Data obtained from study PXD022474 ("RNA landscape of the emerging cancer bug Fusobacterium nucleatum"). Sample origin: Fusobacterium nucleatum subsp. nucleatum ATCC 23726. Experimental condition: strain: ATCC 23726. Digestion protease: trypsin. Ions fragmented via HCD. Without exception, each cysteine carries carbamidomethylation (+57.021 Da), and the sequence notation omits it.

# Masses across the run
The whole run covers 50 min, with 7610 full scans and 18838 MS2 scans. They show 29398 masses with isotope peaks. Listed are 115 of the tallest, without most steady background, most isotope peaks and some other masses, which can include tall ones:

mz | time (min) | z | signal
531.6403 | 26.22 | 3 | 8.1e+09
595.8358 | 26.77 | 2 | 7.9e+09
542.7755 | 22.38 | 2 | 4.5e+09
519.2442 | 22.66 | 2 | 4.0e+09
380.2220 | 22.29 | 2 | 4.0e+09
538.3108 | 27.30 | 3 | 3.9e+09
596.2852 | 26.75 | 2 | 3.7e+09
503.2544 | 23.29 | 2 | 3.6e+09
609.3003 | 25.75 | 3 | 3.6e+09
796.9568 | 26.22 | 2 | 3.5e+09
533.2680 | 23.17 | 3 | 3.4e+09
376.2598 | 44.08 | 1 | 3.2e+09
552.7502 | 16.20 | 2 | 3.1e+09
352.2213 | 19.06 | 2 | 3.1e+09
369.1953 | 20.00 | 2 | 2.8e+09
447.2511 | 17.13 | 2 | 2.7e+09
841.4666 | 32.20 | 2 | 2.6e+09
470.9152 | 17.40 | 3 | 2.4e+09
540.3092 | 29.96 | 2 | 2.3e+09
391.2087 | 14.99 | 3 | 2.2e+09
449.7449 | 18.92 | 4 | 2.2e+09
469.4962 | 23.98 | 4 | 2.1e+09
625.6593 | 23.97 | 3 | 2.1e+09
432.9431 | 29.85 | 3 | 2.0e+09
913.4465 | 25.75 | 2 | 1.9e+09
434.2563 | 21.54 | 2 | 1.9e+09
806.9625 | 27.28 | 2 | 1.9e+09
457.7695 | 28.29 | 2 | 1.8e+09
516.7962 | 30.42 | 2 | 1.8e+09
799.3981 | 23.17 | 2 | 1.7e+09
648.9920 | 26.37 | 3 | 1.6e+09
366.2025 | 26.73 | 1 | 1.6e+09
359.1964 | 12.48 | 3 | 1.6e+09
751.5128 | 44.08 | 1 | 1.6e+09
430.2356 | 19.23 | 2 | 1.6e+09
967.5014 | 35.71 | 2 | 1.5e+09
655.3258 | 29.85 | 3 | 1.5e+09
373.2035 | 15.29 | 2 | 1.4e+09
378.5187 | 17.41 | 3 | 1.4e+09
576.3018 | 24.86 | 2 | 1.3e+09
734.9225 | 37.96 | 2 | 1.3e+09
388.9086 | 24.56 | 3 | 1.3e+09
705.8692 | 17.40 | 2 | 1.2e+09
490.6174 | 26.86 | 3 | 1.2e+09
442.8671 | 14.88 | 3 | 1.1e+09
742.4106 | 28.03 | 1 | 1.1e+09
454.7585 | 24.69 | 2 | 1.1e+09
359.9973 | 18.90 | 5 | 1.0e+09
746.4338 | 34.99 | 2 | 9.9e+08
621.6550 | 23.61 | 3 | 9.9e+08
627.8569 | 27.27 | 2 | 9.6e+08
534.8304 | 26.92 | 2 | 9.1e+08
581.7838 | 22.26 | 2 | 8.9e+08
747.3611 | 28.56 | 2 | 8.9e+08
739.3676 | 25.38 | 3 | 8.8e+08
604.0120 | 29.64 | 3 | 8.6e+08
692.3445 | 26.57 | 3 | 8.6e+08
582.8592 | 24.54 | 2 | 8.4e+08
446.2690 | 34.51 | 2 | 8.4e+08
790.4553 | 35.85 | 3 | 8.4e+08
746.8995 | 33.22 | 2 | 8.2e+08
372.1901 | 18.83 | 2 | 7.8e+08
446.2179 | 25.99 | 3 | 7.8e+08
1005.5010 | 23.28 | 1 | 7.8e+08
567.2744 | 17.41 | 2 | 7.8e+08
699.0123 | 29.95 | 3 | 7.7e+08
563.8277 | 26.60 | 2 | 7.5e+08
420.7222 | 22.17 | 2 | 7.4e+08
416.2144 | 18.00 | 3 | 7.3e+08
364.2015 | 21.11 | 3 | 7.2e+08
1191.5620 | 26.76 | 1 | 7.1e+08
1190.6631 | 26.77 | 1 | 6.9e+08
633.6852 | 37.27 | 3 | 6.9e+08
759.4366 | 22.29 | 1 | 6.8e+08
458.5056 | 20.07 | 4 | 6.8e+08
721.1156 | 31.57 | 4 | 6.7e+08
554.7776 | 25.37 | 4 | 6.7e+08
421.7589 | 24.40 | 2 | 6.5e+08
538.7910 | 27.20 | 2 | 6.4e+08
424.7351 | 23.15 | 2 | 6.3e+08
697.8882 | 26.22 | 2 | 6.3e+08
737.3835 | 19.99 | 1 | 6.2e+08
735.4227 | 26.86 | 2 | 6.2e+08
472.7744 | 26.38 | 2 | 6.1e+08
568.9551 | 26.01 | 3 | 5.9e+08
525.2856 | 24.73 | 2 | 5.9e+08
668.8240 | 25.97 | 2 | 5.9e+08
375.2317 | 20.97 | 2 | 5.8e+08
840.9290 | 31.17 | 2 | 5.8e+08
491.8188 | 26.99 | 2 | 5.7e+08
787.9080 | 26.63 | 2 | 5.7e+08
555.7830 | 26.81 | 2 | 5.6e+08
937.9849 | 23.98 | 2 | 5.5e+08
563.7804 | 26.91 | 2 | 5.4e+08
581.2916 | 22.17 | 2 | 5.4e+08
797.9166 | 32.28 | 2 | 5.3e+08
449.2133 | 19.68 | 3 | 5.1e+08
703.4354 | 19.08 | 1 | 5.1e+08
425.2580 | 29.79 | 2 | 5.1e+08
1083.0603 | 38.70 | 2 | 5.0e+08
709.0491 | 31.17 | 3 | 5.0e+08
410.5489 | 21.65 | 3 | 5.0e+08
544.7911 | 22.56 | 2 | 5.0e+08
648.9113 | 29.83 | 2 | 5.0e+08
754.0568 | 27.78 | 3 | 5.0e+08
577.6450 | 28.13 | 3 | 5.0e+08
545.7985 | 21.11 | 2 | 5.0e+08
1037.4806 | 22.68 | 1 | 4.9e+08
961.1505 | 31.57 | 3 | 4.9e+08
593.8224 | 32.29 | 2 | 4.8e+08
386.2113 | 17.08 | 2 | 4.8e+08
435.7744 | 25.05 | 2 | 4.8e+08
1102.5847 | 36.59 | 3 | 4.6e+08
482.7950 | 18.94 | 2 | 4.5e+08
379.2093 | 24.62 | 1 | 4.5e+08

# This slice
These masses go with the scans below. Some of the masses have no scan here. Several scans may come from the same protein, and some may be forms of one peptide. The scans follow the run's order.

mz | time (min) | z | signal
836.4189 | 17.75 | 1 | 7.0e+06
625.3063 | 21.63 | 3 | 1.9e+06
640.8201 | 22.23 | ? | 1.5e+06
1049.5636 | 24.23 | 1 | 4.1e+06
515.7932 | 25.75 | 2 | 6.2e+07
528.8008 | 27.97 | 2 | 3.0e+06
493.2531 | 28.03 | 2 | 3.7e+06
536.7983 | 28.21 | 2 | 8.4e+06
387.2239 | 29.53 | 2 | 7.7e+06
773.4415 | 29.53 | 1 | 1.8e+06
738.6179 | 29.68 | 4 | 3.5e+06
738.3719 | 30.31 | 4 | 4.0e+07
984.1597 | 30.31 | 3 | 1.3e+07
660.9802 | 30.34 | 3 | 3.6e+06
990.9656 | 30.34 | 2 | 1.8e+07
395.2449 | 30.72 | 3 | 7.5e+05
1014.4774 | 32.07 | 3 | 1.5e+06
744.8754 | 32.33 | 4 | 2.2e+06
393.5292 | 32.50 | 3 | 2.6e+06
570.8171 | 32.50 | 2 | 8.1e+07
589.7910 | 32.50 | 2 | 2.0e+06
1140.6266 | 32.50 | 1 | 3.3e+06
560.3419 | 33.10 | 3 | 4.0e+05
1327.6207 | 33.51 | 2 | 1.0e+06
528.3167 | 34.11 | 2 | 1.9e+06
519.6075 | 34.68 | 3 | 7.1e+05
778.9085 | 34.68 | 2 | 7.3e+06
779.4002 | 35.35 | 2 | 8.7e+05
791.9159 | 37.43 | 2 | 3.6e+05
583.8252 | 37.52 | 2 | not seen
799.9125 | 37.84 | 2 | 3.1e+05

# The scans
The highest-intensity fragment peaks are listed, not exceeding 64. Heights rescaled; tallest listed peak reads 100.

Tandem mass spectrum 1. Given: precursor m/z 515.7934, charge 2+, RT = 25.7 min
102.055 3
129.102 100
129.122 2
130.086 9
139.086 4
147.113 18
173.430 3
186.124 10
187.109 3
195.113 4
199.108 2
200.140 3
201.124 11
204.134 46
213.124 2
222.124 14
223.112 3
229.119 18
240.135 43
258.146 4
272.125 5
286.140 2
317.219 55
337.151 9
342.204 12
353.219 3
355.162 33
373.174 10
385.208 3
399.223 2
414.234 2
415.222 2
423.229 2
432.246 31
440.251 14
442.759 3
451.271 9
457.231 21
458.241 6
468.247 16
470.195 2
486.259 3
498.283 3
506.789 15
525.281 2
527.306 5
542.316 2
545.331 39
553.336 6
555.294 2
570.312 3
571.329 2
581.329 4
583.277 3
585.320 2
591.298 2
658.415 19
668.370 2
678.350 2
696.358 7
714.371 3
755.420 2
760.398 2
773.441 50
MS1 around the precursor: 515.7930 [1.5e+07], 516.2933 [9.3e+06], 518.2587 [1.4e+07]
What each peak is:
- y1+ +K, 147.113
- y2+ +G, 204.134
- y3+ +L, 317.219
- y4+ +D, 432.246
- y5+ +L, 545.331
- y6+ +I, 658.415
- y7+ +D, 773.441
- y8++ +K, 451.271
- b2+ +EK, 258.146
- b3+ +D, 373.174
- b4+ +I, 486.259
- b6+ +LD, 714.371
- b7++ +L, 414.234
- y1-H2O+, 129.102
- y1-NH3+, 130.086
- y2-H2O+, 186.124
- y2-NH3+, 187.109
- y4-NH3+, 415.222
- y7-H2O+, 755.420
- y8-NH3++, 442.759
- b2-H2O+, 240.135
- b3-H2O+, 355.162
- b4-H2O+, 468.247
- b5-H2O+, 581.329
- b6-H2O+, 696.358
- a1+, 102.055
- precursor-H2O++, 506.789
- internal-DI-CO, 201.124
- internal-DI, 229.119
- internal-DLG, 286.140
- internal-DIL, 342.204
- internal-LDLG, 399.223
- internal-DILD, 457.231
Likeliest peptide: EKDILDLGK
Certainty: 0.99
From: Metallo-beta-lactamase domain protein (fprA, D5RFV7)

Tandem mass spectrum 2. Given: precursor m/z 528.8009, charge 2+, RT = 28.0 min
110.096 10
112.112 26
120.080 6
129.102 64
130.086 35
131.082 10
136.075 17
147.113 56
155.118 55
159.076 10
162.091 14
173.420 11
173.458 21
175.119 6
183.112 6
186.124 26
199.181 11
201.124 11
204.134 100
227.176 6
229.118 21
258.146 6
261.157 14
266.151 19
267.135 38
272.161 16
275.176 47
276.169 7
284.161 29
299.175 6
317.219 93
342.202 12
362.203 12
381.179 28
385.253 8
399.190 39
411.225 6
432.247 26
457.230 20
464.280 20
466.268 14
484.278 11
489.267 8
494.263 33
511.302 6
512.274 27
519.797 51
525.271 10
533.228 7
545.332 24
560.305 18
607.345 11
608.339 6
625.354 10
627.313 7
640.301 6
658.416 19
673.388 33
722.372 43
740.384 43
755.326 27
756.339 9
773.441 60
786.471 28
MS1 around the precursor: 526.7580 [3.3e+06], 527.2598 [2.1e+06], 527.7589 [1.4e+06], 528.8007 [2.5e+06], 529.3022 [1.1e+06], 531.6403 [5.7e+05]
Against scan 1, the neutral mass is about 26.01 Da heavier. The peaks in common include that scan's y1+, y2+, y3+, y4+, y5+, y6+ and y7+. Moved by the same mass: scan 1's b2+ to 284.161, b3+ to 399.190, b4+ to 512.274, b6+ to 740.384.
What each peak is:
- y1+ +K, 147.113
- y2+ +G, 204.134
- y3+ +L, 317.219
- y4+ +D, 432.247
- y5+ +L, 545.332
- y6+ +I, 658.416
- y7+ +D, 773.441
- b2+ +[Delta:H(2)C(2)]-EK, 284.161
- b3+ +D, 399.190
- b4+ +I, 512.274
- b5+ +L, 625.354
- b6+ +D, 740.384
- y1-H2O+, 129.102
- y1-NH3+, 130.086
- y2-H2O+, 186.124
- b2-H2O+, 266.151
- b2-NH3+, 267.135
- b3-H2O+, 381.179
- b4-H2O+, 494.263
- b5-H2O+, 607.345
- b6-H2O+, 722.372
- a4+, 484.278
- precursor-H2O++, 519.797
- internal-IL-CO, 199.181
- internal-DI-CO, 201.124
- internal-IL, 227.176
- internal-DI, 229.118
- internal-DIL, 342.202
- internal-DILD, 457.230
Likeliest peptide: [Delta:H(2)C(2)]-EKDILDLGK
Certainty: 0.90
From: Metallo-beta-lactamase domain protein (fprA, D5RFV7)

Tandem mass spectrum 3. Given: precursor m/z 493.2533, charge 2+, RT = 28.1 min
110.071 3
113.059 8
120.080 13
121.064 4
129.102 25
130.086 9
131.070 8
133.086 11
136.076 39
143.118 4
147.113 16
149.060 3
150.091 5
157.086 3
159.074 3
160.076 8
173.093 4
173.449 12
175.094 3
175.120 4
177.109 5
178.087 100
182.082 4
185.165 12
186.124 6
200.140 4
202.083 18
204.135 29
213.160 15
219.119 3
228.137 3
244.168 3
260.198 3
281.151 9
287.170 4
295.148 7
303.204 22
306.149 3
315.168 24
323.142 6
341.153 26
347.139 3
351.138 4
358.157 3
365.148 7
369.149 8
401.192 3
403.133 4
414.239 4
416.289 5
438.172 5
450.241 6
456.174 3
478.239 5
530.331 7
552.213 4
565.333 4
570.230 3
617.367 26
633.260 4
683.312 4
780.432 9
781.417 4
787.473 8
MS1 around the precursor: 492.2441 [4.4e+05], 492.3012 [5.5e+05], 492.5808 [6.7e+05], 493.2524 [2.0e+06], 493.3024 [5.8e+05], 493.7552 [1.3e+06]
What each peak is:
- y1+ +K, 147.113
- y2+ +G, 204.135
- y3+ +V, 303.204
- y4+ +I, 416.289
- y5+ +N, 530.331
- y6+ +S, 617.367
- y7+ +Y, 780.432
- b2+ +[Acetyl]-YY, 369.149
- b3+ +S, 456.174
- b4+ +N, 570.230
- b5+ +I, 683.312
- y1-H2O+, 129.102
- y1-NH3+, 130.086
- y2-H2O+, 186.124
- b2-H2O+, 351.138
- b3-H2O+, 438.172
- b4-H2O+, 552.213
- a1+, 178.087
- a2+, 341.153
- internal-IV-CO, 185.165
- internal-NI-CO, 200.140
- internal-SN, 202.083
- internal-IV, 213.160
- internal-NI, 228.137
- internal-SNI, 315.168
- internal-YSN-H2O, 347.139
- internal-YSN, 365.148
- internal-SNIV, 414.239
- Y immonium, 136.076
Likeliest peptide: [Acetyl]-YYSNIVGK
Certainty: 0.90
From: Metallo-beta-lactamase domain protein (fprA, D5RFV7)

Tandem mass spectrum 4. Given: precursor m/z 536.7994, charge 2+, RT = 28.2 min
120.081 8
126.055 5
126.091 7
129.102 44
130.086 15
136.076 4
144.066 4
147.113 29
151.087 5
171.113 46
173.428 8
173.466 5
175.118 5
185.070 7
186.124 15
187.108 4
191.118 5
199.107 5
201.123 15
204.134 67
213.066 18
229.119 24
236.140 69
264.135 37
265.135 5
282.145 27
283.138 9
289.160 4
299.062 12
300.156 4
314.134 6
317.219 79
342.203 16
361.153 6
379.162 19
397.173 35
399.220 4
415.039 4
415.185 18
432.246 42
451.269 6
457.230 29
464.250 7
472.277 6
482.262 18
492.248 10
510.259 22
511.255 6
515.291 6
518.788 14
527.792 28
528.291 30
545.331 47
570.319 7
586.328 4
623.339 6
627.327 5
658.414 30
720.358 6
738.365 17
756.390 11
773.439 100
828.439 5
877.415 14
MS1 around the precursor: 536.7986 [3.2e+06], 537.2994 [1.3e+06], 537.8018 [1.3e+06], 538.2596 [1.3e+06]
Relative to scan 1, the neutral mass is about 42.01 Da heavier. The peaks in common include scan 1's y1+, y2+, y3+, y4+, y5+, y6+, y7+ and y8++. Moved by the same mass: that scan's b2+ to 300.156, b3+ to 415.185.
What each peak is:
- y1+ +K, 147.113
- y2+ +G, 204.134
- y3+ +L, 317.219
- y4+ +D, 432.246
- y5+ +L, 545.331
- y6+ +I, 658.414
- y7+ +D, 773.439
- y8++ +K, 451.269
- b2+ +[Acetyl]-EK, 300.156
- b3+ +D, 415.185
- y1-H2O+, 129.102
- y1-NH3+, 130.086
- y2-H2O+, 186.124
- y2-NH3+, 187.108
- b2-H2O+, 282.145
- b3-H2O+, 397.173
- b4-H2O+, 510.259
- b5-H2O+, 623.339
- b6-H2O+, 738.365
- a1+, 144.066
- precursor-H2O++, 527.792
- precursor-NH3++, 528.291
- internal-LG, 171.113
- internal-DI-CO, 201.123
- internal-DI, 229.119
- internal-DIL, 342.203
- internal-DILD, 457.230
Likeliest peptide: [Acetyl]-EKDILDLGK
Certainty: 0.85
From: Metallo-beta-lactamase domain protein (fprA, D5RFV7)

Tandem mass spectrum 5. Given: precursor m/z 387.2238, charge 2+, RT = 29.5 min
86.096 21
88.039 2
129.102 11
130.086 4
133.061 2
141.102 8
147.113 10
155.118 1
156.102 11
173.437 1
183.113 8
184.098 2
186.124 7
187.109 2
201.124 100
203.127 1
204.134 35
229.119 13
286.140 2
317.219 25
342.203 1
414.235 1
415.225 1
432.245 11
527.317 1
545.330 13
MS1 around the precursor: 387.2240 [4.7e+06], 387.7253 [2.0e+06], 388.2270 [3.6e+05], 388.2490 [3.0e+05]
Against scan 1, the neutral mass is about 257.14 Da lighter. Recurring here: scan 1's y1+, y2+, y3+, y4+ and y5+. Shifted by that mass: scan 1's b4+ to 229.119 (b2+ here).
What each peak is:
- y1+ +K, 147.113
- y2+ +G, 204.134
- y3+ +L, 317.219
- y4+ +D, 432.245
- y5+ +L, 545.330
- b2+ +DI, 229.119
- b3+ +L, 342.203
- y1-H2O+, 129.102
- y1-NH3+, 130.086
- y2-H2O+, 186.124
- y2-NH3+, 187.109
- y4-H2O+, 414.235
- y5-H2O+, 527.317
- a1+, 88.039
- a2+, 201.124
- internal-DLG, 286.140
- L/I immonium, 86.096
Likeliest peptide: DILDLGK
Certainty: 0.85
From: Metallo-beta-lactamase domain protein (fprA, D5RFV7)

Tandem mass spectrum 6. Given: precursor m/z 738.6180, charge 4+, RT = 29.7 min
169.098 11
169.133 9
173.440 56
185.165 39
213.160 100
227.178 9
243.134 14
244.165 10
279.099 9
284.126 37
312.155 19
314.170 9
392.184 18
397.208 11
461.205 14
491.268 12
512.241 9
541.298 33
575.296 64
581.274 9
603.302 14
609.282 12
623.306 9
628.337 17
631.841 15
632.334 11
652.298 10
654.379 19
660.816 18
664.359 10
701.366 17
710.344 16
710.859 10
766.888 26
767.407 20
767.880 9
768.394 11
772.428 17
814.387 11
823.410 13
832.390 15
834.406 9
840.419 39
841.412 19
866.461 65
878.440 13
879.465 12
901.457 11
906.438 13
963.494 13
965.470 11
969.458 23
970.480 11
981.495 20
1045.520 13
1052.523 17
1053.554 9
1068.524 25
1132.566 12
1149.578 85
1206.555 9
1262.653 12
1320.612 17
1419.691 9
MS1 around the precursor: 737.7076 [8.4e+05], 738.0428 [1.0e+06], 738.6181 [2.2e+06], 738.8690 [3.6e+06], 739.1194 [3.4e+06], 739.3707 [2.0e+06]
What each peak is:
- y6+, 628.337
- y8+ +PD, 840.419
- y9+ +E, 969.458
- y10+ +V, 1068.524
- y11++ +H, 603.302
- y12+ +N[Deamidated], 1320.612
- y12++, 660.816
- y13++ +V, 710.344
- y14++ +I, 766.888
- b2+ +IE, 243.134
- b3+ +A, 314.170
- b4+ +M[Oxidation], 461.205
- b8+, 832.390
- b13+, 1419.691
- y8-NH3+, 823.410
- y12-NH3++, 652.298
- b4-CH4SO+, 397.208
- b8-H2O+, 814.387
- internal-PVD, 312.155
- internal-DYI, 392.184
Likeliest peptide: IEAM[Oxidation]IGNSPVDYIIVN[Deamidated]HVEPDHSGSIK
Certainty: 0.90
From: Metallo-beta-lactamase domain protein (fprA, D5RFV7)

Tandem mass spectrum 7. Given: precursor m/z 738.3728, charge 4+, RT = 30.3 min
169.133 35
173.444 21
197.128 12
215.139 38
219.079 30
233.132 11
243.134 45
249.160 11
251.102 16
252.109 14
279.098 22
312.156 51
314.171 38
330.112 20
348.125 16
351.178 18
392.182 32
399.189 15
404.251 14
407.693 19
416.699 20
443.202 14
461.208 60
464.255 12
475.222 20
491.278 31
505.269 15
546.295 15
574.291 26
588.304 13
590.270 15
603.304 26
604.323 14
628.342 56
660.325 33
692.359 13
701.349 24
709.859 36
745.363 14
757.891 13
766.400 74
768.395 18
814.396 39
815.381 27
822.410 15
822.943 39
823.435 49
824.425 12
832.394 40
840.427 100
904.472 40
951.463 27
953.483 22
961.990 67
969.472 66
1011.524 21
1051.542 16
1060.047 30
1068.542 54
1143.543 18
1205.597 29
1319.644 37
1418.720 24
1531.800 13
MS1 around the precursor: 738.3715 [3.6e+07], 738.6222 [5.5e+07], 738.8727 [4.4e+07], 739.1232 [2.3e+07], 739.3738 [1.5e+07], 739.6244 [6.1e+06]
Compared with scan 6, the neutral mass is about 0.98 Da lighter. Shared peaks include that scan's b3+, b4+, b8+, y6+, y8+, y9+, y10+ and y11++. Moved by the same mass, divided by the ion's charge: scan 6's y12+ to 1319.644, y12++ to 660.325, y13++ to 709.859, y14++ to 766.400.
What each peak is:
- y4+, 404.251
- y5+ +S, 491.278
- y6+ +H, 628.342
- y8+ +PD, 840.427
- y9+ +E, 969.472
- y10+ +V, 1068.542
- y11+ +H, 1205.597
- y11++, 603.304
- y12+ +N, 1319.644
- y12++, 660.325
- y13+ +V, 1418.720
- y13++, 709.859
- y14+ +I, 1531.800
- y14++, 766.400
- y15++ +I, 822.943
- y16++ +Y, 904.472
- y17++ +D, 961.990
- y18++ +V, 1011.524
- y19++ +P, 1060.047
- b2+ +IE, 243.134
- b3+ +A, 314.171
- b4+ +M[Oxidation], 461.208
- b5+ +I, 574.291
- b7+ +GN, 745.363
- b8+ +S, 832.394
- b11+ +PVD, 1143.543
- y8-H2O+, 822.410
- y9-H2O+, 951.463
- y13-NH3++, 701.349
- y14-NH3++, 757.891
- y17-NH3++, 953.483
- y19-NH3++, 1051.542
- b4-H2O+, 443.202
- b8-CH4SO+, 768.395
- a2+, 215.139
- a5+, 546.295
- internal-PV-CO, 169.133
- internal-PV, 197.128
- internal-AM[Oxidation], 219.079
- internal-DY-CO, 251.102
- internal-NH, 252.109
- internal-DY, 279.098
- internal-PVD, 312.156
- internal-EAM[Oxidation]-H2O, 330.112
- internal-EAM[Oxidation], 348.125
- internal-VNH, 351.178
- internal-DYI, 392.182
- internal-SPVD, 399.189
- internal-PVDY, 475.222
- internal-DYII, 505.269
- internal-PVDYI, 588.304
Likeliest peptide: IEAM[Oxidation]IGNSPVDYIIVNHVEPDHSGSIK
Certainty: 0.99
From: Metallo-beta-lactamase domain protein (fprA, D5RFV7)

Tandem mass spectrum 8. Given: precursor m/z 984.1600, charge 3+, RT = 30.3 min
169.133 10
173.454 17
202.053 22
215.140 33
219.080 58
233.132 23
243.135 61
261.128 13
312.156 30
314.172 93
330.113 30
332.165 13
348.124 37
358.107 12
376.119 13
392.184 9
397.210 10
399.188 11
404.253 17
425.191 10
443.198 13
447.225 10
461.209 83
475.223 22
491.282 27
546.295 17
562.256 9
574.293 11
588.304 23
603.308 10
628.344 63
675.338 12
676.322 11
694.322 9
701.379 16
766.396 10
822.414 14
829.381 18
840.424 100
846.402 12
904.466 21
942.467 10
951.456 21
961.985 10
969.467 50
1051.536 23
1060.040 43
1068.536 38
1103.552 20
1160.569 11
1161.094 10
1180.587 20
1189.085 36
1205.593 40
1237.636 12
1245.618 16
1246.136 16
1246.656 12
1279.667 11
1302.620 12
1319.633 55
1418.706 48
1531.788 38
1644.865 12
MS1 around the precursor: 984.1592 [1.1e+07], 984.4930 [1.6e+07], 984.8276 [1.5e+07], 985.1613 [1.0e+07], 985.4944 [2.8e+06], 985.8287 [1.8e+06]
Same neutral mass as scan 7, at another charge and at about the same time. Shared peaks include scan 7's y11++, y12+, y13+, y14+, y14++, y16++, y17++ and y19++.
What each peak is:
- y4+, 404.253
- y5+ +S, 491.282
- y6+ +H, 628.344
- y8+ +PD, 840.424
- y9+ +E, 969.467
- y10+ +V, 1068.536
- y11+ +H, 1205.593
- y11++, 603.308
- y12+ +N, 1319.633
- y13+ +V, 1418.706
- y14+ +I, 1531.788
- y14++, 766.396
- y15+ +I, 1644.865
- y16++ +Y, 904.466
- y17++ +D, 961.985
- y19++ +PV, 1060.040
- y20++ +S, 1103.552
- y21++ +N, 1160.569
- y22++ +G, 1189.085
- y23++ +I, 1245.618
- b2+ +IE, 243.135
- b3+ +A, 314.172
- b4+ +M[Oxidation], 461.209
- b5+ +I, 574.293
- b24++, 1302.620
- y8-H2O+, 822.414
- y9-H2O+, 951.456
- y19-NH3++, 1051.536
- y22-NH3++, 1180.587
- b4-CH4SO+, 397.210
- b4-H2O+, 443.198
- a2+, 215.140
- a5+, 546.295
- internal-AM[Oxidation], 219.080
- internal-M[Oxidation]I-CO, 233.132
- internal-M[Oxidation]I, 261.128
- internal-PVD, 312.156
- internal-EAM[Oxidation]-H2O, 330.113
- internal-AM[Oxidation]I, 332.165
- internal-EAM[Oxidation], 348.124
- internal-DYI, 392.184
- internal-SPVD, 399.188
- internal-PVDY, 475.223
- internal-PVDYI, 588.304
Likeliest peptide: IEAM[Oxidation]IGNSPVDYIIVNHVEPDHSGSIK
Certainty: 0.99
From: Metallo-beta-lactamase domain protein (fprA, D5RFV7)

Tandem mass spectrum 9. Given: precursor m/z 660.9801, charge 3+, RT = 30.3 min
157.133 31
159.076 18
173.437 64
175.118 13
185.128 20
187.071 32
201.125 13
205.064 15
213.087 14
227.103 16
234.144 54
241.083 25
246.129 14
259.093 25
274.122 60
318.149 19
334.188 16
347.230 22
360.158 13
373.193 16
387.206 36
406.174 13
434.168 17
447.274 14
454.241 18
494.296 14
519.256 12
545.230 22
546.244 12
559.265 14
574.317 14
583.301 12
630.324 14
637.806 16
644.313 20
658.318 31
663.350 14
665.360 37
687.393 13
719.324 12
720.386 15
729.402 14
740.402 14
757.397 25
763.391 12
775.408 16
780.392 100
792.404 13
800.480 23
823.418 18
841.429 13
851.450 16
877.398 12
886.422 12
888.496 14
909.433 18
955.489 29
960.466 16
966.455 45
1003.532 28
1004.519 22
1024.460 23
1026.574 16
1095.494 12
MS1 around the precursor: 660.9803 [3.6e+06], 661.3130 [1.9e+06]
What each peak is:
- y2+ +SK, 234.144
- y3+ +L, 347.230
- y4+ +F, 494.296
- y6+ +GN, 665.360
- y7+ +N[Deamidated], 780.392
- y8+ +E, 909.433
- y9+ +G, 966.455
- y10+ +E, 1095.494
- b2+ +IC, 274.122
- b3+ +I, 387.206
- b6+ +VDG, 658.318
- b7+ +V, 757.397
- b8+ +E, 886.422
- b5-H2O+, 583.301
- a2+, 246.129
- a6+, 630.324
- internal-CIV, 373.193
- internal-N[Deamidated]GNF, 434.168
Likeliest peptide: ICIVDGVEEGEN[Deamidated]GNFLSK
Certainty: 0.99
From: Metallo-beta-lactamase domain protein (fprA, D5RFV7)

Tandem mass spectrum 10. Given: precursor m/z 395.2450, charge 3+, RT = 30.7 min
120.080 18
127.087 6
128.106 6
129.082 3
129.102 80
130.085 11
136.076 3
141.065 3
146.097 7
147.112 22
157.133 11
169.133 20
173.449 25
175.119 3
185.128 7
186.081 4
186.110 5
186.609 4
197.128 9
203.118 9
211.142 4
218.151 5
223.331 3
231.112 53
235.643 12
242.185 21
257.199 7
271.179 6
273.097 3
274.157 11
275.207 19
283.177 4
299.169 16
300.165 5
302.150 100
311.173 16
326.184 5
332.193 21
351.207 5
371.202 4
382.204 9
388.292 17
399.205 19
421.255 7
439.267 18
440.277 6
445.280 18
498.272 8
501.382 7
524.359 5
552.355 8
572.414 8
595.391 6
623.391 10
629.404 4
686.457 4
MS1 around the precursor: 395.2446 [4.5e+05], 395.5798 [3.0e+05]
What each peak is:
- y1+ +K, 147.112
- y2+ +K, 275.207
- y3+ +L, 388.292
- y4+ +I, 501.382
- y5+ +A, 572.414
- y6+ +N, 686.457
- b2+ +[Delta:H(2)C(2)]-FG, 231.112
- b3+ +A, 302.150
- b4+ +P, 399.205
- b5+ +V, 498.272
- y1-H2O+, 129.102
- y1-NH3+, 130.085
- y2-H2O+, 257.199
- a1+, 146.097
- a2+, 203.118
- a3+, 274.157
- internal-AI-CO, 157.133
- internal-PV-CO, 169.133
- internal-AI, 185.128
- internal-PV, 197.128
- internal-LK, 242.185
- internal-NAI, 299.169
- internal-PVN, 311.173
- F immonium, 120.080
Likeliest peptide: [Delta:H(2)C(2)]-FGAPVNAILKK
Certainty: 0.90
From: Metallo-beta-lactamase domain protein (fprA, D5RFV7)

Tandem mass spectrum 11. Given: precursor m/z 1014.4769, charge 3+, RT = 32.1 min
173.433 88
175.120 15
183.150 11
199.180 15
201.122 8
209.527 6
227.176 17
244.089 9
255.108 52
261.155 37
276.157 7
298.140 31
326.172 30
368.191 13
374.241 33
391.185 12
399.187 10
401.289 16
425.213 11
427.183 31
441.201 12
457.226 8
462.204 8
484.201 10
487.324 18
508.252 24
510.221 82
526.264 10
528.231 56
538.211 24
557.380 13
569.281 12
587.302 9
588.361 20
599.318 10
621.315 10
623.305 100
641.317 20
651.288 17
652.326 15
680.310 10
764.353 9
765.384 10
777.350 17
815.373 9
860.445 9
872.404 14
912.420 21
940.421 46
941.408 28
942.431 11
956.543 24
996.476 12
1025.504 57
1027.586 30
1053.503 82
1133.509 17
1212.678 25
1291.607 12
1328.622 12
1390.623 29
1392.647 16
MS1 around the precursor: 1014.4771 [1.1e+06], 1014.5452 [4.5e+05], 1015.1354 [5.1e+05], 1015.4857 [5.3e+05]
What each peak is:
- y2+ +EK, 276.157
- y3+ +D, 391.185
- y4+ +M[Oxidation], 538.211
- y10+, 1291.607
- y11+ +T, 1392.647
- b6+, 777.350
- b7+ +Y, 940.421
- b8+ +I, 1053.503
- y8-H2O+, 996.476
- b7-NH3++, 462.204
- a7+, 912.420
- internal-PLD, 326.172
- internal-PLDN[Deamidated], 441.201
Likeliest peptide: TERFENYIPLDN[Deamidated]GVTYNSYLIM[Oxidation]DEK
Certainty: 0.90
From: Metallo-beta-lactamase domain protein (fprA, D5RFV7)

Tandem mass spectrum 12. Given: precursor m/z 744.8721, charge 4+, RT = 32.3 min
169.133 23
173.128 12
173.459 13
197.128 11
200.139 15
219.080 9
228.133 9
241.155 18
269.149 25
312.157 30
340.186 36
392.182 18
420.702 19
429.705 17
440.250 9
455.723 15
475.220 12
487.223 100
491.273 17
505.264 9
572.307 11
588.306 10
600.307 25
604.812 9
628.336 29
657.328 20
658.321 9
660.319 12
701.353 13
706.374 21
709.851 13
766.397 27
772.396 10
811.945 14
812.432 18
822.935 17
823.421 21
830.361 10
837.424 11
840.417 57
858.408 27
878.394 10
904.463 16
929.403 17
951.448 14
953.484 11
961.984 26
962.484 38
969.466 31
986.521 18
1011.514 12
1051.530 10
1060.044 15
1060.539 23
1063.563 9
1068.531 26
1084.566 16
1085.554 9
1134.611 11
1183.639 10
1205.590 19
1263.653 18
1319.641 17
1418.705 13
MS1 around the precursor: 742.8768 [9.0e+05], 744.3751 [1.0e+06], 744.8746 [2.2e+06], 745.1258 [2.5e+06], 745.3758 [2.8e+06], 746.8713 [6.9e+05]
Relative to scan 7, the neutral mass is about 26.00 Da heavier. Recurring here: that scan's y13+, y13++, y14++, y15++, y16++, y17++, y18++ and y19++. Shifted by that mass: scan 7's b8+ to 858.408.
What each peak is:
- y5+, 491.273
- y6+ +H, 628.336
- y8+ +PD, 840.417
- y9+ +E, 969.466
- y10+ +V, 1068.531
- y11+ +H, 1205.590
- y12+ +N, 1319.641
- y12++, 660.319
- y13+ +V, 1418.705
- y13++, 709.851
- y14++ +I, 766.397
- y15++ +I, 822.935
- y16++ +Y, 904.463
- y17++ +D, 961.984
- y18++ +V, 1011.514
- y19++ +P, 1060.044
- b2+ +[Delta:H(2)C(2)]-IE, 269.149
- b3+ +A, 340.186
- b4+ +M[Oxidation], 487.223
- b5+ +I, 600.307
- b6+ +G, 657.328
- b8+ +NS, 858.408
- y9-H2O+, 951.448
- y13-NH3++, 701.353
- y17-NH3++, 953.484
- y19-NH3++, 1051.530
- b19-NH3++, 1060.539
- a2+, 241.155
- a5+, 572.307
- internal-PV-CO, 169.133
- internal-PV, 197.128
- internal-AM[Oxidation], 219.080
- internal-PVD, 312.157
- internal-DYI, 392.182
- internal-PVDY, 475.220
- internal-DYII, 505.264
- internal-PVDYI, 588.306
- y17++ isotope, 962.484
Likeliest peptide: [Delta:H(2)C(2)]-IEAM[Oxidation]IGNSPVDYIIVNHVEPDHSGSIK
Certainty: 0.90
From: Metallo-beta-lactamase domain protein (fprA, D5RFV7)

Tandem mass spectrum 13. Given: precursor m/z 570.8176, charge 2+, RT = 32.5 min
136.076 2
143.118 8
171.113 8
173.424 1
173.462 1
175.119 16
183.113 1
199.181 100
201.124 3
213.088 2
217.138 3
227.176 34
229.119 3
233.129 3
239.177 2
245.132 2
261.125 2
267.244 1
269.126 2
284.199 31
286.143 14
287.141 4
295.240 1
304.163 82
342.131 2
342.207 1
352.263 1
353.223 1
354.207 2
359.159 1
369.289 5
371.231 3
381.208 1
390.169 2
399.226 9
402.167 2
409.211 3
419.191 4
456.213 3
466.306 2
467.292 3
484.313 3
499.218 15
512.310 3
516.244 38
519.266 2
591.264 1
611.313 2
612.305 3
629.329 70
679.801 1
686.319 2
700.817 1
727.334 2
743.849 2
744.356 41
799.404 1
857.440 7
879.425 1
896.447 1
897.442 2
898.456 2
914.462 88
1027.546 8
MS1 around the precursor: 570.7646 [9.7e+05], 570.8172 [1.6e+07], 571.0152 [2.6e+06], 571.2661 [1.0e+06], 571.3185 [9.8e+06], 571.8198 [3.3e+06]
What each peak is:
- y1+ +R, 175.119
- y2+ +E, 304.163
- y3+ +D, 419.191
- y4+ +P, 516.244
- y5+ +L, 629.329
- y6+ +D, 744.356
- y7+ +L, 857.440
- y8+ +G, 914.462
- y9+ +L, 1027.546
- b2+ +LL, 227.176
- b3+ +G, 284.199
- b5+ +LD, 512.310
- y3-NH3+, 402.167
- y4-NH3+, 499.218
- y5-H2O+, 611.313
- y5-NH3+, 612.305
- y6-NH3+, 727.334
- y8-H2O+, 896.447
- y8-NH3+, 897.442
- a2+, 199.181
- a5+, 484.313
- internal-LG-CO, 143.118
- internal-LG, 171.113
- internal-LD-CO, 201.124
- internal-PD, 213.088
- internal-LD, 229.119
- internal-GLD, 286.143
- internal-PDE, 342.131
- internal-LDL, 342.207
- internal-LGLD, 399.226
Likeliest peptide: LLGLDLPDER
Certainty: 0.99
From: Metallo-beta-lactamase domain protein (fprA, D5RFV7)

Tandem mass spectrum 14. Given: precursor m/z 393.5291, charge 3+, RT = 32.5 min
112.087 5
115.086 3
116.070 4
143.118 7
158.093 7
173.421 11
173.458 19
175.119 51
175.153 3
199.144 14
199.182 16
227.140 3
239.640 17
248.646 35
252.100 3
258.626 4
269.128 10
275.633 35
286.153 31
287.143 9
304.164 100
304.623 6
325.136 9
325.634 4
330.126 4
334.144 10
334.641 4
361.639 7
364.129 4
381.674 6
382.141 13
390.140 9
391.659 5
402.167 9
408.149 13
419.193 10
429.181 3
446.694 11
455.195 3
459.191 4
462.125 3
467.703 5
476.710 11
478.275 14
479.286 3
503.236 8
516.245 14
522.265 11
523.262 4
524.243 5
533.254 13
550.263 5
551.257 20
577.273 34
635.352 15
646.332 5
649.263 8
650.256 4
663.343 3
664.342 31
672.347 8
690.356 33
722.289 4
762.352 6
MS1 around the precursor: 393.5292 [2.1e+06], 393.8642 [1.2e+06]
Compared with scan 13, the neutral mass is about 37.94 Da heavier. The peaks in common include scan 13's y1+, y2+, y3+ and y4+. Shifted by that mass: scan 13's b5+ to 550.263.
What each peak is:
- y1+ +R, 175.119
- y2+ +E, 304.164
- y3+ +D, 419.193
- y4+ +P, 516.245
- y4++, 258.626
- y6++ +D[Cation:Ca]L, 391.659
- y8++ +GL, 476.710
- y9++ +L, 533.254
- b5+, 550.263
- b6+ +L, 663.343
- y1-NH3+, 158.093
- y2-H2O+, 286.153
- y3-NH3+, 402.167
- y8-H2O++, 467.703
- y9-H2O++, 524.243
- a2+, 199.182
- a5+, 522.265
- a6+, 635.352
- R-NH3 immonium, 112.087
Likeliest peptide: LLGLDLPDER and a calcium ion in place of two protons (+37.947 Da), position not fixed by the fragments
Certainty: 0.90
From: Metallo-beta-lactamase domain protein (fprA, D5RFV7)

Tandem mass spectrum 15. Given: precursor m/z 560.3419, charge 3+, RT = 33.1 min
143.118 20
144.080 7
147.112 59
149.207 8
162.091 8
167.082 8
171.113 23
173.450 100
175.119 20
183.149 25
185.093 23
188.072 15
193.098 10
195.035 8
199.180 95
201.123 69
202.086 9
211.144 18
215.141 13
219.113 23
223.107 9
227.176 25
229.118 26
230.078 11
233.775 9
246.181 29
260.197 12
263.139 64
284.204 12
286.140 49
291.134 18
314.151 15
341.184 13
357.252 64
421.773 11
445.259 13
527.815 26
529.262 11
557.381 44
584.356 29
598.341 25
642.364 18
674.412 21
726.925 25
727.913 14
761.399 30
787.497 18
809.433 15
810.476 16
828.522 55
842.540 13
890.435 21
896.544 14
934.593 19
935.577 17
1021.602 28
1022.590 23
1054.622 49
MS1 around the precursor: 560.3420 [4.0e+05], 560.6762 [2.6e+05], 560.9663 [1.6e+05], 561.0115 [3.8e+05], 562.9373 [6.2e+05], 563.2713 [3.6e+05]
Compared with scan 13, this peptide measures about 538.38 Da heavier. The peaks in common include that scan's b2+. Shifted by that mass: scan 13's y2+ to 842.540 (y7+ here), y4+ to 1054.622 (y9+ here).
What each peak is:
- y1+ +K, 147.112
- y2+ +V, 246.181
- y6++, 357.252
- y7+ +E, 842.540
- y7++, 421.773
- y9+ +PD, 1054.622
- y9++, 527.815
- y10++ +L, 584.356
- y13++ +GLD, 726.925
- b2+ +LL, 227.176
- a2+, 199.180
- internal-GLD, 286.140
Likeliest peptide: LLGLDLPDERVVIVK
Certainty: 0.99
From: Metallo-beta-lactamase domain protein (fprA, D5RFV7)

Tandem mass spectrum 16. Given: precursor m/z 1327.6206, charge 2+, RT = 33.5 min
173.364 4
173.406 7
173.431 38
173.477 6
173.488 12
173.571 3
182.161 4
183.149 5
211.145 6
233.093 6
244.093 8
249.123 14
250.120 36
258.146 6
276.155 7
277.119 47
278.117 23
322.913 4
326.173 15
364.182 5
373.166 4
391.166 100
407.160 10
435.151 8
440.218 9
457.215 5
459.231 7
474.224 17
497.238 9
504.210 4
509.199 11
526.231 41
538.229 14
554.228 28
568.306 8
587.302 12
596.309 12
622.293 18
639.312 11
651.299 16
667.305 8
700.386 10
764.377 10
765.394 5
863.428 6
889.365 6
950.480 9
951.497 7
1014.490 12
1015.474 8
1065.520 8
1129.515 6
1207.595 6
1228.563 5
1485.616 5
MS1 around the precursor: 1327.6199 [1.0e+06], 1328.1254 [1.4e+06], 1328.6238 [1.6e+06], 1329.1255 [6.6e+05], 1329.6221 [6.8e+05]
What each peak is:
- y2+ +EK, 276.155
- y5+ +IM[Oxidation]D, 651.299
- y6+ +L, 764.377
- y8+ +SY, 1014.490
- b2+ +FE, 277.119
- b3+ +N, 391.166
- b4+ +Y, 554.228
- b5+ +I, 667.305
- y2-H2O+, 258.146
- y3-H2O+, 373.166
- y5-CH4SO+, 587.302
- y6-CH4SO+, 700.386
- y8-CH4SO+, 950.480
- a2+, 249.123
- a4+, 526.231
- a5+, 639.312
- internal-PLD, 326.173
- internal-PLDN, 440.218
- internal-PLDNG, 497.238
Likeliest peptide: FENYIPLDNGVTYNSYLIM[Oxidation]DEK
Certainty: 0.90
From: Metallo-beta-lactamase domain protein (fprA, D5RFV7)

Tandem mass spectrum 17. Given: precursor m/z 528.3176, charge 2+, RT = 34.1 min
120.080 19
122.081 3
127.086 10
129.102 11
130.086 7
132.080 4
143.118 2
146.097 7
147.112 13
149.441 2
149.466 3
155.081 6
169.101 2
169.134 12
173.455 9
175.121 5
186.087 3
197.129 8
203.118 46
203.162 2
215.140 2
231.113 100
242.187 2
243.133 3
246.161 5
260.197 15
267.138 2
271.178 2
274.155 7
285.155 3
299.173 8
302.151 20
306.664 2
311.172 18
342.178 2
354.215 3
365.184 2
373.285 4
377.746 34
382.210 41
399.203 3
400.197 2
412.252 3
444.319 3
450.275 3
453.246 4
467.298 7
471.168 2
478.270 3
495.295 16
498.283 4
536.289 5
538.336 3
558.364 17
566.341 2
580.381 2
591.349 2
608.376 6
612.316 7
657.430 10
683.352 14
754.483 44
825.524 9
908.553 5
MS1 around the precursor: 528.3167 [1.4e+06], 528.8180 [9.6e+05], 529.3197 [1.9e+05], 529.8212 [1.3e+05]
Relative to scan 10, this peptide measures about 128.09 Da lighter. Shared peaks include scan 10's b2+, b3+, b4+ and y1+. Moved by the same mass: scan 10's y3+ to 260.197 (y2+ here), y4+ to 373.285 (y3+ here), y5+ to 444.319 (y4+ here), y6+ to 558.364 (y5+ here).
What each peak is:
- y1+ +K, 147.112
- y2+ +L, 260.197
- y3+ +I, 373.285
- y4+ +A, 444.319
- y5+ +N, 558.364
- y6+ +V, 657.430
- y7+ +P, 754.483
- y7++, 377.746
- y8+ +A, 825.524
- b2+ +[Delta:H(2)C(2)]-FG, 231.113
- b3+ +A, 302.151
- b4+ +P, 399.203
- b6+ +VN, 612.316
- b7+ +A, 683.352
- y1-H2O+, 129.102
- y1-NH3+, 130.086
- y2-H2O+, 242.187
- a1+, 146.097
- a2+, 203.118
- a3+, 274.155
- internal-PV-CO, 169.134
- internal-NA, 186.087
- internal-PV, 197.129
- internal-VNA, 285.155
- internal-NAI, 299.173
- internal-PVN, 311.172
- internal-APVN, 382.210
- internal-PVNAI, 495.295
- internal-PVNAIL, 608.376
- F immonium, 120.080
Likeliest peptide: [Delta:H(2)C(2)]-FGAPVNAILK
Certainty: 0.65
From: Metallo-beta-lactamase domain protein (fprA, D5RFV7), if the peptide is right

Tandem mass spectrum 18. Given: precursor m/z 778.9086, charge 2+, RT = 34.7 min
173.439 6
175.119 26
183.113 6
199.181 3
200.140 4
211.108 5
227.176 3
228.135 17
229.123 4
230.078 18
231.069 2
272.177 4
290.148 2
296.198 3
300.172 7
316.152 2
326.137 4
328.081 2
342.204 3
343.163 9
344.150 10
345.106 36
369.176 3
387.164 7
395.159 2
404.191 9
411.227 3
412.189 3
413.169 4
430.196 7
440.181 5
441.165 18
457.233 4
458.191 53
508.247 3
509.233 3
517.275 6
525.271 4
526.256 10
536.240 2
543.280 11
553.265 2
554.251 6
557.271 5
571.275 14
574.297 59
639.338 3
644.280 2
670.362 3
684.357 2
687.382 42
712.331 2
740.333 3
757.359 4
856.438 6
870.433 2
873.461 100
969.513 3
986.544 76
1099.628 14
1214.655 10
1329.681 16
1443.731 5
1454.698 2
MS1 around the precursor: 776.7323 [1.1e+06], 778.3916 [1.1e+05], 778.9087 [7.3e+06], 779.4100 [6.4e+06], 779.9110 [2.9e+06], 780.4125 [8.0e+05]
What each peak is:
- y1+ +R, 175.119
- y2+ +D, 290.148
- y3+ +N, 404.191
- y4+ +I, 517.275
- y5+ +G, 574.297
- y6+ +I, 687.382
- y7+ +W, 873.461
- y8+ +I, 986.544
- y9+ +I, 1099.628
- y10+ +D, 1214.655
- y11+ +D, 1329.681
- y12+ +N, 1443.731
- b2+ +IN, 228.135
- b3+ +D, 343.163
- b4+ +D, 458.191
- b5+ +I, 571.275
- b6+ +I, 684.357
- b7+ +W, 870.433
- y3-NH3+, 387.164
- y5-NH3+, 557.271
- y7-NH3+, 856.438
- y8-NH3+, 969.513
- b2-NH3+, 211.108
- b3-NH3+, 326.137
- b4-H2O+, 440.181
- b4-NH3+, 441.165
- b5-H2O+, 553.265
- b5-NH3+, 554.251
- a2+, 200.140
- a4+, 430.196
- a5+, 543.280
- internal-II-CO, 199.181
- internal-II, 227.176
- internal-ND, 230.078
- internal-IW-CO, 272.177
- internal-IW, 300.172
- internal-DII, 342.204
- internal-DDI, 344.150
- internal-NDD, 345.106
- internal-DDII, 457.233
Likeliest peptide: INDDIIWIGINDR
Certainty: 0.99
From: Metallo-beta-lactamase domain protein (fprA, D5RFV7)

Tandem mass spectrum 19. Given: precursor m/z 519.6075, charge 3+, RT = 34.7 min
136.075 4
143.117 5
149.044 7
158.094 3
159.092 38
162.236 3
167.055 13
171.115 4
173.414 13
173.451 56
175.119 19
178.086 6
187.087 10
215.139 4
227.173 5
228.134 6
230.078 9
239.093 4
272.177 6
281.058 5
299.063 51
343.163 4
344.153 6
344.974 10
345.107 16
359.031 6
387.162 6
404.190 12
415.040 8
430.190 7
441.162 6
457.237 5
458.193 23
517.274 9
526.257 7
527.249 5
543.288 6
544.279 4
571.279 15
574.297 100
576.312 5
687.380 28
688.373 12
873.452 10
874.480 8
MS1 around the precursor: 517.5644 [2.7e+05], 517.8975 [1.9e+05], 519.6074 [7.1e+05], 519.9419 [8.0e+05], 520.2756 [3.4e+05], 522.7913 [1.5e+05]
The same neutral mass as scan 18, at another charge and at about the same time. Shared peaks include that scan's b4+, b5+, y1+, y3+, y4+, y5+, y6+ and y7+.
What each peak is:
- y1+ +R, 175.119
- y3+ +ND, 404.190
- y4+ +I, 517.274
- y5+ +G, 574.297
- y6+ +I, 687.380
- y7+ +W, 873.452
- b2+ +IN, 228.134
- b3+ +D, 343.163
- b4+ +D, 458.193
- b5+ +I, 571.279
- y1-NH3+, 158.094
- y3-NH3+, 387.162
- b4-NH3+, 441.162
- internal-IG-CO, 143.117
- internal-IG, 171.115
- internal-ND, 230.078
- internal-NDD, 345.107
- W immonium, 159.092
Likeliest peptide: INDDIIWIGINDR
Certainty: 0.99
From: Metallo-beta-lactamase domain protein (fprA, D5RFV7)

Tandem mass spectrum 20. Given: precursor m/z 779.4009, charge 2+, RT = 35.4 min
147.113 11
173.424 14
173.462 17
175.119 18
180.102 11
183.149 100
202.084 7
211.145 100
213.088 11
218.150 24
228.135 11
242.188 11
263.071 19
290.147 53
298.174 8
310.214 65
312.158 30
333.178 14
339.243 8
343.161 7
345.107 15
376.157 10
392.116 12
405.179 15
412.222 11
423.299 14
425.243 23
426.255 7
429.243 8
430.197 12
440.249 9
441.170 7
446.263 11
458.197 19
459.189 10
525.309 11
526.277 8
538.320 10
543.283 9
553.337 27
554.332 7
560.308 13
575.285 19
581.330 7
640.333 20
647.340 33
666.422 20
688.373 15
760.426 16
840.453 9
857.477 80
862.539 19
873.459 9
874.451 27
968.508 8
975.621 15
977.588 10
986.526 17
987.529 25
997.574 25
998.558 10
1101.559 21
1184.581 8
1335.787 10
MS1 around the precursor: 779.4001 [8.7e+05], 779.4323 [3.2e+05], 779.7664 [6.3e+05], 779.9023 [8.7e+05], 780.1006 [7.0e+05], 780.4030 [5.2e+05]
Relative to scan 18, the neutral mass is about 0.98 Da heavier. The peaks in common include scan 18's b2+, b3+, b4+, y1+ and y2+. Shifted by that mass: that scan's y3+ to 405.179, y5+ to 575.285, y6+ to 688.373, y7+ to 874.451, y8+ to 987.529.
What each peak is:
- y1+ +R, 175.119
- y2+ +D, 290.147
- y3+ +N[Deamidated], 405.179
- y5+ +GI, 575.285
- y6+ +I, 688.373
- y7+ +W, 874.451
- y8+ +I, 987.529
- b2+ +IN, 228.135
- b3+ +D, 343.161
- b4+ +D, 458.197
- b4-NH3+, 441.170
- a4+, 430.197
Likeliest peptide: INDDIIWIGIN[Deamidated]DR
Certainty: 0.99
From: Metallo-beta-lactamase domain protein (fprA, D5RFV7)

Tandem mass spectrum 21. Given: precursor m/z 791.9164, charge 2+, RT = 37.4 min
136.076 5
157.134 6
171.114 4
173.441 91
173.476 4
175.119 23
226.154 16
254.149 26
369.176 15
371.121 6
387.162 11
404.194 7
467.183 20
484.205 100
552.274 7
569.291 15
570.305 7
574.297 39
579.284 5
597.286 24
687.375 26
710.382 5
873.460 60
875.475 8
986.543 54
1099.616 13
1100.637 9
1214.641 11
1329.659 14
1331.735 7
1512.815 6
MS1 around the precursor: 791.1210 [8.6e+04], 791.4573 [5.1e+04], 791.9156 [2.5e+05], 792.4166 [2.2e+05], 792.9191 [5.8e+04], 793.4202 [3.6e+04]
Against scan 18, this peptide measures about 26.02 Da heavier. The peaks in common include that scan's y3+, y5+, y6+, y7+, y8+, y9+, y10+ and y11+. Moved by the same mass: that scan's b2+ to 254.149, b3+ to 369.176, b4+ to 484.205, b5+ to 597.286, b6+ to 710.382.
What each peak is:
- y1+ +R, 175.119
- y3+ +ND, 404.194
- y5+ +GI, 574.297
- y6+ +I, 687.375
- y7+ +W, 873.460
- y8+ +I, 986.543
- y9+ +I, 1099.616
- y10+ +D, 1214.641
- y11+ +D, 1329.659
- b2+ +[Delta:H(2)C(2)]-IN, 254.149
- b3+ +D, 369.176
- b4+ +D, 484.205
- b5+ +I, 597.286
- b6+ +I, 710.382
- y3-NH3+, 387.162
- b4-NH3+, 467.183
- b5-H2O+, 579.284
- a2+, 226.154
- a5+, 569.291
- internal-IG, 171.114
Likeliest peptide: [Delta:H(2)C(2)]-INDDIIWIGINDR
Certainty: 0.85
From: Metallo-beta-lactamase domain protein (fprA, D5RFV7)

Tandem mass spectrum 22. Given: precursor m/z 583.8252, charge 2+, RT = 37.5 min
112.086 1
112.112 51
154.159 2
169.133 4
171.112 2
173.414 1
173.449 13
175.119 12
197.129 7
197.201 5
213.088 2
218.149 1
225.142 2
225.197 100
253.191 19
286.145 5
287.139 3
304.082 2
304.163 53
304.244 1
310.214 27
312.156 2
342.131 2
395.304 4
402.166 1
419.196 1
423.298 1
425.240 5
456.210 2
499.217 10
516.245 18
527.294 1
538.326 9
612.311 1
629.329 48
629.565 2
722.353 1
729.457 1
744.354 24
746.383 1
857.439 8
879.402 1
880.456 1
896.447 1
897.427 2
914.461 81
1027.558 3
Against scan 13, the neutral mass is about 26.02 Da heavier. Shared peaks include scan 13's y1+, y2+, y3+, y4+, y5+, y6+, y7+ and y8+. Shifted by that mass: that scan's b2+ to 253.191, b3+ to 310.214, b5+ to 538.326.
What each peak is:
- y1+ +R, 175.119
- y2+ +E, 304.163
- y3+ +D, 419.196
- y4+ +P, 516.245
- y5+ +L, 629.329
- y6+ +D, 744.354
- y7+ +L, 857.439
- y8+ +G, 914.461
- b2+ +[Delta:H(2)C(2)]-LL, 253.191
- b3+ +G, 310.214
- b4+ +L, 423.298
- b5+ +D, 538.326
- y2-NH3+, 287.139
- y3-NH3+, 402.166
- y4-NH3+, 499.217
- y8-H2O+, 896.447
- y8-NH3+, 897.427
- a1+, 112.112
- a2+, 225.197
- a4+, 395.304
- internal-LG, 171.112
- internal-PD, 213.088
- internal-PDE, 342.131
- R-NH3 immonium, 112.086
Likeliest peptide: [Delta:H(2)C(2)]-LLGLDLPDER
Certainty: 0.85
From: Metallo-beta-lactamase domain protein (fprA, D5RFV7)

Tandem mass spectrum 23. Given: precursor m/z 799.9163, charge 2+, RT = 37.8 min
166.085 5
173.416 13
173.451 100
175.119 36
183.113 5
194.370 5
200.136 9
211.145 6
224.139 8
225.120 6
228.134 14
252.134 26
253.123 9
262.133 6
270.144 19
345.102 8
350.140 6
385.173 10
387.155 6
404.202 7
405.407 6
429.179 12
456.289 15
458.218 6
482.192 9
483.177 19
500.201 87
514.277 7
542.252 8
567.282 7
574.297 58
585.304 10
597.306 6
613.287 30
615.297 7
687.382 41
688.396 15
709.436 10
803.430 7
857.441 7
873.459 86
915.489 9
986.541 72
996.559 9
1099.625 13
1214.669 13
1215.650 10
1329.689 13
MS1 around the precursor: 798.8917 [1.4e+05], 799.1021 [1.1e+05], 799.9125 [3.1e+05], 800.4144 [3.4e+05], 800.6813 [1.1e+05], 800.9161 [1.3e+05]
Against scan 18, this peptide measures about 42.02 Da heavier. Recurring here: scan 18's y1+, y5+, y6+, y7+, y8+, y9+, y10+ and y11+. Moved by the same mass: scan 18's b2+ to 270.144, b3+ to 385.173, b4+ to 500.201, b5+ to 613.287.
What each peak is:
- y1+ +R, 175.119
- y5+, 574.297
- y6+ +I, 687.382
- y7+ +W, 873.459
- y8+ +I, 986.541
- y9+ +I, 1099.625
- y10+ +D, 1214.669
- y11+ +D, 1329.689
- b2+ +[Acetyl]-IN, 270.144
- b3+ +D, 385.173
- b4+ +D, 500.201
- b5+ +I, 613.287
- b2-H2O+, 252.134
- b2-NH3+, 253.123
- b4-H2O+, 482.192
- b4-NH3+, 483.177
- internal-IN, 228.134
Likeliest peptide: [Acetyl]-INDDIIWIGINDR
Certainty: 0.70
From: Metallo-beta-lactamase domain protein (fprA, D5RFV7), if the peptide is right

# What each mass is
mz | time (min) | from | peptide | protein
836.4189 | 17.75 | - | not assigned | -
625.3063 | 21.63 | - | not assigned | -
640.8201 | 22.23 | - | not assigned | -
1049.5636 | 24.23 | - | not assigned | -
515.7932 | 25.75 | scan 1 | EKDILDLGK | fprA
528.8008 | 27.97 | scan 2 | [Delta:H(2)C(2)]-EKDILDLGK | fprA
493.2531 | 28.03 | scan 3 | [Acetyl]-YYSNIVGK | fprA
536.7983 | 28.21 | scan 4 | [Acetyl]-EKDILDLGK | fprA
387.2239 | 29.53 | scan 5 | DILDLGK | fprA
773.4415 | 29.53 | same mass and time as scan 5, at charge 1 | DILDLGK | fprA
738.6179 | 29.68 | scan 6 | IEAM[Oxidation]IGNSPVDYIIVN[Deamidated]HVEPDHSGSIK | fprA
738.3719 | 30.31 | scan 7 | IEAM[Oxidation]IGNSPVDYIIVNHVEPDHSGSIK | fprA
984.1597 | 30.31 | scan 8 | IEAM[Oxidation]IGNSPVDYIIVNHVEPDHSGSIK | fprA
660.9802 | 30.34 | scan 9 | ICIVDGVEEGEN[Deamidated]GNFLSK | fprA
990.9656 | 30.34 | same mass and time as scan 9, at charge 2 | ICIVDGVEEGEN[Deamidated]GNFLSK | fprA
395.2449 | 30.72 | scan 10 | [Delta:H(2)C(2)]-FGAPVNAILKK | fprA
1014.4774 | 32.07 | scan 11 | TERFENYIPLDN[Deamidated]GVTYNSYLIM[Oxidation]DEK | fprA
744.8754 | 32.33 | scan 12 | [Delta:H(2)C(2)]-IEAM[Oxidation]IGNSPVDYIIVNHVEPDHSGSIK | fprA
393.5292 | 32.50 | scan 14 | LLGLDLPDER and a calcium ion in place of two protons (+37.947 Da), position not fixed by the fragments | fprA
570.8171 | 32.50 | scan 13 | LLGLDLPDER | fprA
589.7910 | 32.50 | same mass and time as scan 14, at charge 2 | LLGLDLPDER with a calcium ion in place of two protons (+37.947 Da) (unlocalised) | fprA
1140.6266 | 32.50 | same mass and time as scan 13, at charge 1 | LLGLDLPDER | fprA
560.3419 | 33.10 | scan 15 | LLGLDLPDERVVIVK | fprA
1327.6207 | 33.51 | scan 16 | FENYIPLDNGVTYNSYLIM[Oxidation]DEK | fprA
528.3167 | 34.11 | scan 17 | [Delta:H(2)C(2)]-FGAPVNAILK (uncertain) | fprA, if the peptide is right
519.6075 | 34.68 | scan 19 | INDDIIWIGINDR | fprA
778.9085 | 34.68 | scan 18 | INDDIIWIGINDR | fprA
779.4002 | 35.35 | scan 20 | INDDIIWIGIN[Deamidated]DR | fprA
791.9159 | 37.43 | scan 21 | [Delta:H(2)C(2)]-INDDIIWIGINDR | fprA
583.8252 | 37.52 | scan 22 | [Delta:H(2)C(2)]-LLGLDLPDER | fprA
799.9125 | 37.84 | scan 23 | [Acetyl]-INDDIIWIGINDR (uncertain) | fprA, if the peptide is right

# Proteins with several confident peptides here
- Scans 1, 2, 3, 4, 5, 6, 7, 8, 9, 10, 11, 12, 13, 14, 15, 16, 18, 19, 20, 21 and 22: 11 peptides of Metallo-beta-lactamase domain protein (fprA, D5RFV7). These scans cover residues 7-19, 21-90, 113-136 and 196-214 of its 403 residues. Scans 17 and 23 may belong here too.